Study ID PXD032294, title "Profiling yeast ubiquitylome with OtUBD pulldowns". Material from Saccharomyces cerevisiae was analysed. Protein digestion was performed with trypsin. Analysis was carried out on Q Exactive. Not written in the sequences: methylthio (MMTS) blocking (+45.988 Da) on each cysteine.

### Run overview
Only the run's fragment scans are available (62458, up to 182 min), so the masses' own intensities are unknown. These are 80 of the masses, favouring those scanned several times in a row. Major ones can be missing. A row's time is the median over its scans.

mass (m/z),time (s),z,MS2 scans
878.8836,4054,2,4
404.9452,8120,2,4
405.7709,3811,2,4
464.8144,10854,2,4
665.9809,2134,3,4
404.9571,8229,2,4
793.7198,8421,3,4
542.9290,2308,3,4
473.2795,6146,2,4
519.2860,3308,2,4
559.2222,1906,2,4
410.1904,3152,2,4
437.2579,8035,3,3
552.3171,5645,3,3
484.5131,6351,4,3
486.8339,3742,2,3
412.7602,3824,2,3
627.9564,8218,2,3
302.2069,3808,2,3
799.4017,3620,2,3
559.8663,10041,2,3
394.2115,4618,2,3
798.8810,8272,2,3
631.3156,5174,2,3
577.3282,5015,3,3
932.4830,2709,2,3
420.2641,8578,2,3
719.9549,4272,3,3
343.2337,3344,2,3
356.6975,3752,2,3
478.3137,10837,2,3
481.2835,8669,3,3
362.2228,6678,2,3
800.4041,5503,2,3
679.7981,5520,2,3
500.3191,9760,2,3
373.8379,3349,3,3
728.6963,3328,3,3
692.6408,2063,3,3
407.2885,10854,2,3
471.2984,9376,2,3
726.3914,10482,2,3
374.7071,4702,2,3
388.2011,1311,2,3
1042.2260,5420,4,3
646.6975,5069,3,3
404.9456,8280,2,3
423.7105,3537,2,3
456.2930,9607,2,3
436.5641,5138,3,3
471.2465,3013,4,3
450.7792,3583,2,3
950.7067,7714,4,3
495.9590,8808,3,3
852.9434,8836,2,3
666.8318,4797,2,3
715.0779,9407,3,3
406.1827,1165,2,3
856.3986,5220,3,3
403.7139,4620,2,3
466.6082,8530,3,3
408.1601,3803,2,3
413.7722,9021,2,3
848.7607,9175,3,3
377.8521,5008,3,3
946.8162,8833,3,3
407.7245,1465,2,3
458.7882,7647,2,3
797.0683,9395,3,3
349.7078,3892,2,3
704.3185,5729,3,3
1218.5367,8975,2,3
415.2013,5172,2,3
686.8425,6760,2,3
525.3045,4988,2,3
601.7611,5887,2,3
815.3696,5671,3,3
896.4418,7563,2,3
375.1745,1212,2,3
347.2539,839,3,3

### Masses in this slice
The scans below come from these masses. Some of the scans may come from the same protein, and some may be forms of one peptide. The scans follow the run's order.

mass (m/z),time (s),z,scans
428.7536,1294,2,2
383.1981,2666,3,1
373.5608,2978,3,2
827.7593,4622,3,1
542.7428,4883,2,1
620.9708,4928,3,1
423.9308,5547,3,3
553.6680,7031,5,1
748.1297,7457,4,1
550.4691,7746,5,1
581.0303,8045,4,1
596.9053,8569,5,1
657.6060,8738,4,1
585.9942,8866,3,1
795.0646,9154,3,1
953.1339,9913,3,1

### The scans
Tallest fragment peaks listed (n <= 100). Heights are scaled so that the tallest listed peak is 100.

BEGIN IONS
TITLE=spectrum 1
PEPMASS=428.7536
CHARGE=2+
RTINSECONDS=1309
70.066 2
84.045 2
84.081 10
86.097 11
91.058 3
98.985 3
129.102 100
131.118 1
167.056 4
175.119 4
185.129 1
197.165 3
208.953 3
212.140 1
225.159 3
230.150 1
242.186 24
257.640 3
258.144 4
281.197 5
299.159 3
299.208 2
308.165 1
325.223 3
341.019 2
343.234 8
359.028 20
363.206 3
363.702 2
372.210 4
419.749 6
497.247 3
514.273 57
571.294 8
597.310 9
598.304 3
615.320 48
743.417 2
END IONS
Candidate peptides:
1. LKTPQNR: 99%
Identified fragments:
175.119  y1
514.273  y4
257.640  y4++
615.320  y5
308.165  y5++
743.417  y6
372.210  y6++
242.186  b2
343.234  b3
497.247  y4-NH3
597.310  y5-H2O
299.159  y5-H2O++
363.206  y6-H2O++
363.702  y6-NH3++
225.159  b2-NH3
325.223  b3-H2O
419.749  prec-H2O++
212.140  KT-H2O internal
230.150  KT internal
70.066  imm P
84.045  imm Q-NH3
84.081  imm K-NH3
86.097  imm L/I

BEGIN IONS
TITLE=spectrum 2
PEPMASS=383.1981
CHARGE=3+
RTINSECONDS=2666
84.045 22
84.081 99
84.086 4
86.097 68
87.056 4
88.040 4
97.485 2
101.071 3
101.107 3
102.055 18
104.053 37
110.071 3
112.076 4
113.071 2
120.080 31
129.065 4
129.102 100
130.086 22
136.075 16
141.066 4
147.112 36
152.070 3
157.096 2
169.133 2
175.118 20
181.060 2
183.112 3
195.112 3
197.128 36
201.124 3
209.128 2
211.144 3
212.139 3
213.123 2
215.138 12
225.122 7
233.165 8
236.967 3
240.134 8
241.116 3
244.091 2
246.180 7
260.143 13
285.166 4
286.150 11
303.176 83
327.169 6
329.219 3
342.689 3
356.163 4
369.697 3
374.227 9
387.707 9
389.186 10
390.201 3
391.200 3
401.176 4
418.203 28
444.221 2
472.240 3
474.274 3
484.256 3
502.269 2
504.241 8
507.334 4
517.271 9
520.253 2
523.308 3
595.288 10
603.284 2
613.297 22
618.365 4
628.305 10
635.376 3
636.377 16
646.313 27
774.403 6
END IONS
Candidate peptides:
1. ELMKEVDQR: 99%
Identified fragments:
175.118  y1
303.176  y2
418.203  y3
517.271  y4
646.313  y5
774.403  y6
387.707  y6++
502.269  b4
285.166  y2-H2O
286.150  y2-NH3
401.176  y3-NH3
628.305  y5-H2O
444.221  y7-H2O++
225.122  b2-H2O
356.163  b3-H2O
484.256  b4-H2O
613.297  b5-H2O
102.055  a1
215.138  a2
474.274  a4
244.091  DQ internal
260.143  MK internal
389.186  MKE internal
472.240  KEVD internal
84.045  imm E-H2O
84.081  imm K-NH3
86.097  imm L/I
88.040  imm D
101.071  imm Q
101.107  imm K
104.053  imm M

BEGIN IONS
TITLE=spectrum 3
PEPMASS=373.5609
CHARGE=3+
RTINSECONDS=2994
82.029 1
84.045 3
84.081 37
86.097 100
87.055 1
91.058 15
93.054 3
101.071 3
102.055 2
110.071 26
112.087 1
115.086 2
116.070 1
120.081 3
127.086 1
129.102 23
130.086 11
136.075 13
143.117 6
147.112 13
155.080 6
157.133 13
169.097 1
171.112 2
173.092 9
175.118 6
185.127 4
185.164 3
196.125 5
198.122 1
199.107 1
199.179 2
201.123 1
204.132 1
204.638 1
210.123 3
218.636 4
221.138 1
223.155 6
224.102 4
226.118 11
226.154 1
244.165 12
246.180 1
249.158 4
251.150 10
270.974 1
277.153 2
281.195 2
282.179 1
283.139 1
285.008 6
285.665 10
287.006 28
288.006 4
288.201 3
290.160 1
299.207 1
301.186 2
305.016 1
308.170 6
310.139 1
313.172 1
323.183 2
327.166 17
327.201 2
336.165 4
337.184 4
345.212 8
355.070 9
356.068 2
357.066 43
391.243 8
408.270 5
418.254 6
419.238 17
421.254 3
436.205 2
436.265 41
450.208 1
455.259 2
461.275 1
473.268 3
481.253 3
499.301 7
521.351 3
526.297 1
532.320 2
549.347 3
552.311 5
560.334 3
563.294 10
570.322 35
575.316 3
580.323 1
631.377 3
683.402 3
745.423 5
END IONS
Candidate peptides:
1. KGIHIPQTPK: 99%
Identified fragments:
147.112  y1
244.165  y2
345.212  y3
473.268  y4
570.322  y5
285.665  y5++
683.402  y6
299.207  b3
436.265  b4
218.636  b4++
549.347  b5
129.102  y1-H2O
130.086  y1-NH3
226.154  y2-H2O
327.201  y3-H2O
455.259  y4-H2O
552.311  y5-H2O
277.153  y5-NH3++
169.097  b2-NH3
281.195  b3-H2O
282.179  b3-NH3
418.254  b4-H2O
419.238  b4-NH3
210.123  b4-NH3++
532.320  b5-NH3
408.270  a4
521.351  a5
143.117  GI-CO internal
171.112  GI internal
198.122  PQ-CO internal
199.107  TP internal
223.155  IH-CO internal
226.118  PQ internal
251.150  IH internal
308.170  GIH internal
327.166  PQT internal
421.254  GIHI internal
84.045  imm Q-NH3
84.081  imm K-NH3
86.097  imm L/I
101.071  imm Q
110.071  imm H

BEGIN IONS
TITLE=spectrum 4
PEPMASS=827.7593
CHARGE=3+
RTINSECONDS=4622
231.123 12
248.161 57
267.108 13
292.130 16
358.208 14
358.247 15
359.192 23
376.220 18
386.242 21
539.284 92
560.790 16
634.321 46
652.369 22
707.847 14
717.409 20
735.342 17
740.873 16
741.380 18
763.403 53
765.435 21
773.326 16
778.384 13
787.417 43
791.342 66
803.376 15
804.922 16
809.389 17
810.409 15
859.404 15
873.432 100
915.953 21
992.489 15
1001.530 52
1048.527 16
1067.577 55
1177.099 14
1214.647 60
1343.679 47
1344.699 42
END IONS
Candidate peptides:
1. KGSITAAEDKHEFSQSIIYQTK: 99%
Identified fragments:
248.161  y2
376.220  y3
539.284  y4
652.369  y5
1067.577  y9
1214.647  y10
1343.679  y11
740.873  y12++
804.922  y13++
1048.527  y18++
1177.099  y21++
386.242  b4
873.432  b9
1001.530  b10
634.321  b12++
707.847  b13++
358.208  y3-H2O
359.192  y3-NH3
741.380  b8-NH3
560.790  b11-H2O++
358.247  a4
267.108  HE internal
292.130  YQ internal

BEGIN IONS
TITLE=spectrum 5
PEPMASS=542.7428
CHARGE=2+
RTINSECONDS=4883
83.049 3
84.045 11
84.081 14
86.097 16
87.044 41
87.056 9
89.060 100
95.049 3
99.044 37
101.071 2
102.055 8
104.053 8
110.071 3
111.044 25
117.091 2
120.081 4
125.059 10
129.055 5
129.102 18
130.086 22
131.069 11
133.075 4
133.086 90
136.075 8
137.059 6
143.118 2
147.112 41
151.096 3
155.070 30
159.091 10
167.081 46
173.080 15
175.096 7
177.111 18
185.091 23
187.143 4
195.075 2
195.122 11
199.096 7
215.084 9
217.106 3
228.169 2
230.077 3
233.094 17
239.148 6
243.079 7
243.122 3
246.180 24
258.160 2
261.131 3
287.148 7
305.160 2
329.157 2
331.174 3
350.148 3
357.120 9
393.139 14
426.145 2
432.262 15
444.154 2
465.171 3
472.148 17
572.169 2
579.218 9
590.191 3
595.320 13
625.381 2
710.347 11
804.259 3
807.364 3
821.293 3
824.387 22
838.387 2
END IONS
Candidate peptides:
1. EMNDYWVK: 99%
Identified fragments:
147.112  y1
246.180  y2
432.262  y3
595.320  y4
710.347  y5
824.387  y6
129.102  y1-H2O
130.086  y1-NH3
228.169  y2-H2O
807.364  y6-NH3
243.079  b2-H2O
357.120  b3-H2O
472.148  b4-H2O
821.293  b6-H2O
102.055  a1
233.094  a2
393.139  NDY internal
465.171  DYW internal
579.218  NDYW internal
84.045  imm E-H2O
84.081  imm K-NH3
87.056  imm N
104.053  imm M
136.075  imm Y
159.091  imm W

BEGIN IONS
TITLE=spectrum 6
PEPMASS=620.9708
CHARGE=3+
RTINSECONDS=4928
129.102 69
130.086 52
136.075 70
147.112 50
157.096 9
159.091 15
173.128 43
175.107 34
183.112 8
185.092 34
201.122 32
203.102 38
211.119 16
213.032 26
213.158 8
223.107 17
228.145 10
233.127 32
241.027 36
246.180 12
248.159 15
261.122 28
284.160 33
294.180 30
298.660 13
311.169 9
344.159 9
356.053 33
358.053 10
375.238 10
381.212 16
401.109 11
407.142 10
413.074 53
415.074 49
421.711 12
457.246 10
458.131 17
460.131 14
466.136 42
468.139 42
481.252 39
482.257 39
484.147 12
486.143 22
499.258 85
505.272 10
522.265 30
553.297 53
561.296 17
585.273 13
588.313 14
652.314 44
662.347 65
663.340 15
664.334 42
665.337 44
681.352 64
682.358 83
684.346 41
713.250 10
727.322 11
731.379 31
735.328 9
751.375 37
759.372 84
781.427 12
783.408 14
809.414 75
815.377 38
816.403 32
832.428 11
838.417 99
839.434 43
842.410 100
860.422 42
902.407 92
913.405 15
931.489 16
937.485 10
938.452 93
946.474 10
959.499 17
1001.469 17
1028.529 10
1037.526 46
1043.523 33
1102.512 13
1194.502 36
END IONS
Candidate peptides:
1. ARPSSPYTVSYM(+15.99)MQVK: 70%
2. ARPSSPYTVSYMM(+15.99)QVK: 30%
Identified fragments, taking the likeliest candidate:
147.112  y1
246.180  y2
505.272  y4
652.314  y5
815.377  y6
902.407  y7
1001.469  y8
1102.512  y9
228.145  b2
499.258  b5
298.660  b6++
759.372  b7
860.422  b8
959.499  b9
129.102  y1-H2O
130.086  y1-NH3
588.313  y5-CH4SO
751.375  y6-CH4SO
211.119  b2-NH3
481.252  b5-H2O
842.410  b8-H2O
421.711  b8-H2O++
735.328  b13-H2O++
731.379  a7
832.428  a8
931.489  a9
407.142  M(+15.99)MQ internal
136.075  imm Y

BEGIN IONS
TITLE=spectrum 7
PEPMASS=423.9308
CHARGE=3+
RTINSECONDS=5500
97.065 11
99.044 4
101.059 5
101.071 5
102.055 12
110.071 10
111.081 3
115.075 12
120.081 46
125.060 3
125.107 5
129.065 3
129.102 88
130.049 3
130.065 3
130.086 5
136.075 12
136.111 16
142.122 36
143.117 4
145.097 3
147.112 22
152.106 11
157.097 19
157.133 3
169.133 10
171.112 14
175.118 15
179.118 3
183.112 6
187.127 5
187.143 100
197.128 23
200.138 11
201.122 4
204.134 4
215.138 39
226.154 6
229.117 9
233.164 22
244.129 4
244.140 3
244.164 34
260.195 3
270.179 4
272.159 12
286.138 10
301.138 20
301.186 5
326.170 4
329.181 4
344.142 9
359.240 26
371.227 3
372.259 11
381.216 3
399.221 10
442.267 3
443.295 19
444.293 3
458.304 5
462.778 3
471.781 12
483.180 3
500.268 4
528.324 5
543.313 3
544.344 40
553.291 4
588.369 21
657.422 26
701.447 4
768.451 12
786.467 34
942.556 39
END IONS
Candidate peptides:
1. LTIGVELTAKPK: 99%
Identified fragments:
147.112  y1
244.164  y2
372.259  y3
443.295  y4
544.344  y5
657.422  y6
786.467  y7
942.556  y9
471.781  y9++
528.324  y10++
215.138  b2
129.102  y1-H2O
130.086  y1-NH3
226.154  y2-H2O
768.451  y7-H2O
462.778  y9-H2O++
197.128  b2-H2O
187.143  a2
143.117  IG-CO internal
157.097  GV internal
171.112  IG internal
200.138  AK internal
201.122  VE-CO internal
229.117  VE internal
270.179  IGV internal
272.159  TIG internal
286.138  GVE internal
301.186  TAK internal
371.227  TIGV internal
399.221  IGVE internal
102.055  imm E

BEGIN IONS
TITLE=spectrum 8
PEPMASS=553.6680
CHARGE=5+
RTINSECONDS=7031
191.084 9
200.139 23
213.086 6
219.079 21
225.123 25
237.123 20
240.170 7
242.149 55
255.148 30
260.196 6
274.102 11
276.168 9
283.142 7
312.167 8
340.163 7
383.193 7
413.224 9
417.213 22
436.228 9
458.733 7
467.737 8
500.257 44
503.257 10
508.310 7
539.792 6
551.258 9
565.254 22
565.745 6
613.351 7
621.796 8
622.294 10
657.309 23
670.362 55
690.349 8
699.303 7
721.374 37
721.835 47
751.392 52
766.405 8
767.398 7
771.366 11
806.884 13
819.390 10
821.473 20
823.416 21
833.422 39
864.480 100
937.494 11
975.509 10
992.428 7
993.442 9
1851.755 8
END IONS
Candidate peptides:
1. GVDRESYANHLAEVAM(+15.99)ATYGLSHTR: 99%
Identified fragments:
276.168  y2
413.224  y3
500.257  y4
613.351  y5
670.362  y6
833.422  y7
417.213  y7++
467.737  y8++
312.167  y8+++
503.257  y9++
992.428  b9
565.254  b10++
621.796  b11++
657.309  b12++
721.835  b13++
771.366  b14++
806.884  b15++
458.733  y8-H2O++
436.228  ANHL internal
622.294  b11++ isotope

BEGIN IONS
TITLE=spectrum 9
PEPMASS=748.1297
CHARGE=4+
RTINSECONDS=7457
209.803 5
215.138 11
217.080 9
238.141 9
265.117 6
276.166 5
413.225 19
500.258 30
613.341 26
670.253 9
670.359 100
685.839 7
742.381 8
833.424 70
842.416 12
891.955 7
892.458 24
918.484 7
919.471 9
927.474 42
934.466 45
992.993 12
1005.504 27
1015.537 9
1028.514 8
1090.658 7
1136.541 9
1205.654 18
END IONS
Relative to scan 8, the neutral mass is about 225.19 Da heavier. Recurring here: that scan's y2, y3, y4, y5, y6 and y7.
Candidate peptides:
1. IKGVDRESYANHLAEVAMATYGLSHTR: 95%
Identified fragments:
276.166  y2
413.225  y3
500.258  y4
613.341  y5
670.359  y6
833.424  y7
934.466  y8
1005.504  y9
1136.541  y10
685.839  b12++
742.381  b13++
842.416  b15++
891.955  b16++
927.474  b17++
992.993  b18++
1028.514  b19++
217.080  ES internal
265.117  TY internal

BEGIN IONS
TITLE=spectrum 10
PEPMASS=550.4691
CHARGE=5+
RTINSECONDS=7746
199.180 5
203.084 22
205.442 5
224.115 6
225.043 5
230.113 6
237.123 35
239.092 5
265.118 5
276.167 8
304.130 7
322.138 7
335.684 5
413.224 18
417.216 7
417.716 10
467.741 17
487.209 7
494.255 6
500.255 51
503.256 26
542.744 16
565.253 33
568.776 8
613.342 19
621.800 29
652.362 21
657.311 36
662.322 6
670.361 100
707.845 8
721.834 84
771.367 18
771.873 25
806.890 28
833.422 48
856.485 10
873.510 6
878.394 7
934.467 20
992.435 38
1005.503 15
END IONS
Relative to scan 8, this peptide measures about 15.99 Da lighter. Shared peaks include scan 8's y3, y4, y5, y6, y7, y7++, y8++ and y9++.
Candidate peptides:
1. GVDRESYANHLAEVAMATYGLSHTR: 99%
Identified fragments:
276.167  y2
413.224  y3
500.255  y4
613.342  y5
670.361  y6
335.684  y6++
833.422  y7
417.216  y7++
934.467  y8
467.741  y8++
1005.503  y9
503.256  y9++
568.776  y10++
878.394  b8
992.435  b9
565.253  b10++
621.800  b11++
657.311  b12++
721.834  b13++
771.367  b14++
806.890  b15++
494.255  y9-H2O++
203.084  AM internal
237.123  TY-CO internal
265.118  TY internal
304.130  MAT internal
322.138  SYA internal
771.873  b14++ isotope

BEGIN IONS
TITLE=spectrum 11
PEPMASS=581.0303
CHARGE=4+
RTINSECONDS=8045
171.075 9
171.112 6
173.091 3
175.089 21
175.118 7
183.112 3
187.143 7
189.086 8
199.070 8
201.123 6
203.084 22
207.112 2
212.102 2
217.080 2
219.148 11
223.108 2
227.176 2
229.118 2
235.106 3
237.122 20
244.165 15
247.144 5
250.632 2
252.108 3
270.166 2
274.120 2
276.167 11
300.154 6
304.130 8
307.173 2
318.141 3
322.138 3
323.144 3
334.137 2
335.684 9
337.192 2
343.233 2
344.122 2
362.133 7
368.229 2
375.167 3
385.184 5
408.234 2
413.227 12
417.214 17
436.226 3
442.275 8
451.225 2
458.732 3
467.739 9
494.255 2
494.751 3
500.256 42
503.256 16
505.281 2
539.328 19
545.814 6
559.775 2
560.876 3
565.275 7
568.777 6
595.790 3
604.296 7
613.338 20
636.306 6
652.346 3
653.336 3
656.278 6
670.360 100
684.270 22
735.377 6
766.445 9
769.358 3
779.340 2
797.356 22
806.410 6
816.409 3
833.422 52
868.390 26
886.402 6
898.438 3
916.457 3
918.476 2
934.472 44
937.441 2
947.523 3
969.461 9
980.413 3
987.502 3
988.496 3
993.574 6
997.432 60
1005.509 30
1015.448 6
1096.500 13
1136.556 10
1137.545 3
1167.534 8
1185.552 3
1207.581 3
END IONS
Against scan 10, this peptide measures about 427.22 Da lighter. Shared peaks include that scan's y6++, y7, y7++, y8, y8++, y9, y9++ and y10++.
Candidate peptides:
1. ESYANHLAEVAMATYGLSHTR: 99%
Identified fragments:
175.118  y1
276.167  y2
413.227  y3
500.256  y4
250.632  y4++
613.338  y5
307.173  y5++
670.360  y6
335.684  y6++
833.422  y7
417.214  y7++
934.472  y8
467.739  y8++
1005.509  y9
503.256  y9++
1136.556  y10
568.777  y10++
1207.581  y11
604.296  y11++
436.226  y12+++
217.080  b2
886.402  b8
1015.448  b9
1185.552  b11
652.346  y6-H2O
653.336  y6-NH3
916.457  y8-H2O
458.732  y8-H2O++
987.502  y9-H2O
494.255  y9-H2O++
559.775  y10-H2O++
595.790  y11-NH3++
199.070  b2-H2O
362.133  b3-H2O
684.270  b6-H2O
797.356  b7-H2O
868.390  b8-H2O
997.432  b9-H2O
1096.500  b10-H2O
1167.534  b11-H2O
189.086  a2
171.112  VA internal
173.091  AT internal
175.089  AM-CO internal
183.112  LS-H2O internal
201.123  LS internal
203.084  AM internal
207.112  YA-CO internal
229.118  EV internal
235.106  YA internal
252.108  NH internal
274.120  AMA internal
300.154  AEV internal
304.130  MAT internal
322.138  SYA internal
323.144  ANH internal
375.167  AMAT internal
451.225  HLAE internal

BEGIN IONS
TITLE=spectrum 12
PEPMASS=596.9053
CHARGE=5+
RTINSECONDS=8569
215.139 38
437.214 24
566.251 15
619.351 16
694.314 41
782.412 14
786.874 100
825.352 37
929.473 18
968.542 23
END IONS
Candidate peptides:
1. KLANHGQAILCTIHQPSAILMQEFDR: 60%
Identified fragments:
437.214  y3
566.251  y4
694.314  y5
825.352  y6

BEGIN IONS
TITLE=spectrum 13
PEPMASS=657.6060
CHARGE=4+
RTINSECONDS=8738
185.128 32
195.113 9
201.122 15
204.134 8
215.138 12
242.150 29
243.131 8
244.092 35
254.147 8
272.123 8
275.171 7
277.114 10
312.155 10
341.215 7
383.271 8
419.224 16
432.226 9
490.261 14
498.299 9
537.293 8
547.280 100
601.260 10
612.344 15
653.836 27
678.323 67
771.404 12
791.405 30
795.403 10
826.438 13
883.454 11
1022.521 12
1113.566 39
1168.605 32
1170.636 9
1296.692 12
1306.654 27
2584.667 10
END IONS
Candidate peptides:
1. RILN(+0.98)NVDGWVKPGTLTALMGASGAGK: 90%
2. RILNN(+0.98)VDGWVKPGTLTALMGASGAGK: 10%
Identified fragments, taking the likeliest candidate:
204.134  y2
275.171  y3
419.224  y5
490.261  y6
547.280  y7
678.323  y8
791.405  y9
383.271  b3
498.299  b4
612.344  b5
826.438  b7
883.454  b8
1168.605  b10
1296.692  b11
185.128  AL internal
215.138  TL internal
272.123  VDG internal

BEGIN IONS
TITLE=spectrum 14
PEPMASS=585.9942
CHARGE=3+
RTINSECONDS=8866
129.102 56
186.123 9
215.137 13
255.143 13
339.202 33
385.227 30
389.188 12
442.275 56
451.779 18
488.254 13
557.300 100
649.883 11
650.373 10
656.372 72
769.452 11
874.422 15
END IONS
Candidate peptides:
1. VTMGVITGDILVDGIPR: 90%
Identified fragments:
442.275  y4
557.300  y5
656.372  y6
769.452  y7
385.227  y7++
389.188  b4
488.254  b5
874.422  b9
255.143  y2-NH3
215.137  IT internal

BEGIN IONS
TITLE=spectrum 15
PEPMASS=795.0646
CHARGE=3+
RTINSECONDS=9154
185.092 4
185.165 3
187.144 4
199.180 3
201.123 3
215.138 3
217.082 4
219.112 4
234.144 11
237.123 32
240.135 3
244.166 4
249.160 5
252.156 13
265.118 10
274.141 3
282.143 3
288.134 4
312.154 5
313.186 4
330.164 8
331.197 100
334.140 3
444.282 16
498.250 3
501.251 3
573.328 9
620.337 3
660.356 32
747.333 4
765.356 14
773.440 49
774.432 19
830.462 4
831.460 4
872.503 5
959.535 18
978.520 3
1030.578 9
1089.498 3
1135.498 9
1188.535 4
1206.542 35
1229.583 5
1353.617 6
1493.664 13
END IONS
Candidate peptides:
1. TYSLYHPSADAFASVLSEIPSK: 99%
Identified fragments:
234.144  y2
331.197  y3
444.282  y4
573.328  y5
660.356  y6
773.440  y7
872.503  y8
959.535  y9
1030.578  y10
265.118  b2
765.356  b6
1135.498  b10
1206.542  b11
1353.617  b12
313.186  y3-H2O
334.140  b3-H2O
1188.535  b11-H2O
1493.664  b14-H2O
237.123  a2
185.092  PS internal
201.123  SL internal
217.082  SE internal
219.112  AF internal
312.154  LSE-H2O internal
330.164  LSE internal

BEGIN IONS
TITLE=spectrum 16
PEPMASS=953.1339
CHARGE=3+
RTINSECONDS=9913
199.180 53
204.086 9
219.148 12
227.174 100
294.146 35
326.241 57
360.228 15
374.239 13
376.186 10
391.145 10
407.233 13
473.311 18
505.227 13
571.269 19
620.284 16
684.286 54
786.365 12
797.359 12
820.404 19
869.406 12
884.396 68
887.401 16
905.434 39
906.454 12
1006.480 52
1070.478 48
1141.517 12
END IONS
Candidate peptides:
1. LLVFLDEPTSGLDSQTAWSICQLM(+15.99)K: 90%
Identified fragments:
294.146  y2
407.233  y3
684.286  y5
797.359  y6
884.396  y7
1070.478  y8
1141.517  y9
571.269  y9++
227.174  b2
326.241  b3
473.311  b4
620.284  y5-CH4SO
820.404  y7-CH4SO
1006.480  y8-CH4SO
199.180  a2
360.228  LVF internal
376.186  FLD internal
391.145  ICQ internal
505.227  FLDE internal

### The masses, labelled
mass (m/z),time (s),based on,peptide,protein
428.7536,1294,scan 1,LKTPQNR,PDR5
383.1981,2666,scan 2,ELMKEVDQR,PDR5
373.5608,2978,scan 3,KGIHIPQTPK,PDR5
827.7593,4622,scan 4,KGSITAAEDKHEFSQSIIYQTK,PDR5
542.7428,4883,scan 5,EMNDYWVK,PDR5
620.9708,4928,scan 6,ARPSSPYTVSYM(+15.99)MQVK (site uncertain),PDR5
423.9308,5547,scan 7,LTIGVELTAKPK,PDR5
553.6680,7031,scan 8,GVDRESYANHLAEVAM(+15.99)ATYGLSHTR,PDR5
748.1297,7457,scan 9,IKGVDRESYANHLAEVAMATYGLSHTR,PDR5
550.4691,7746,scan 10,GVDRESYANHLAEVAMATYGLSHTR,PDR5
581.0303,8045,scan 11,ESYANHLAEVAMATYGLSHTR,PDR5
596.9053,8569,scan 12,KLANHGQAILCTIHQPSAILMQEFDR (uncertain),"PDR5, if the peptide is right"
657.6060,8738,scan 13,RILN(+0.98)NVDGWVKPGTLTALMGASGAGK (site uncertain),PDR5 (or a close relative)
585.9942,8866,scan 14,VTMGVITGDILVDGIPR,PDR5 (or a close relative)
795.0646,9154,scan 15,TYSLYHPSADAFASVLSEIPSK,PDR5
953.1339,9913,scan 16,LLVFLDEPTSGLDSQTAWSICQLM(+15.99)K,PDR5

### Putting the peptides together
- Scans 1, 2, 3, 4, 5, 6, 7, 8, 9, 10, 11, 13, 14, 15 and 16: 14 peptides of Pleiotropic ABC efflux transporter of multiple drugs (PDR5, P33302). These scans cover residues 264-297, 436-453, 459-467, 491-506, 590-611, 886-911, 922-938, 1018-1054 and 1168-1189 of its 1511 residues. 2 of the peptides could also come from a close relative. Scan 12 may belong here too.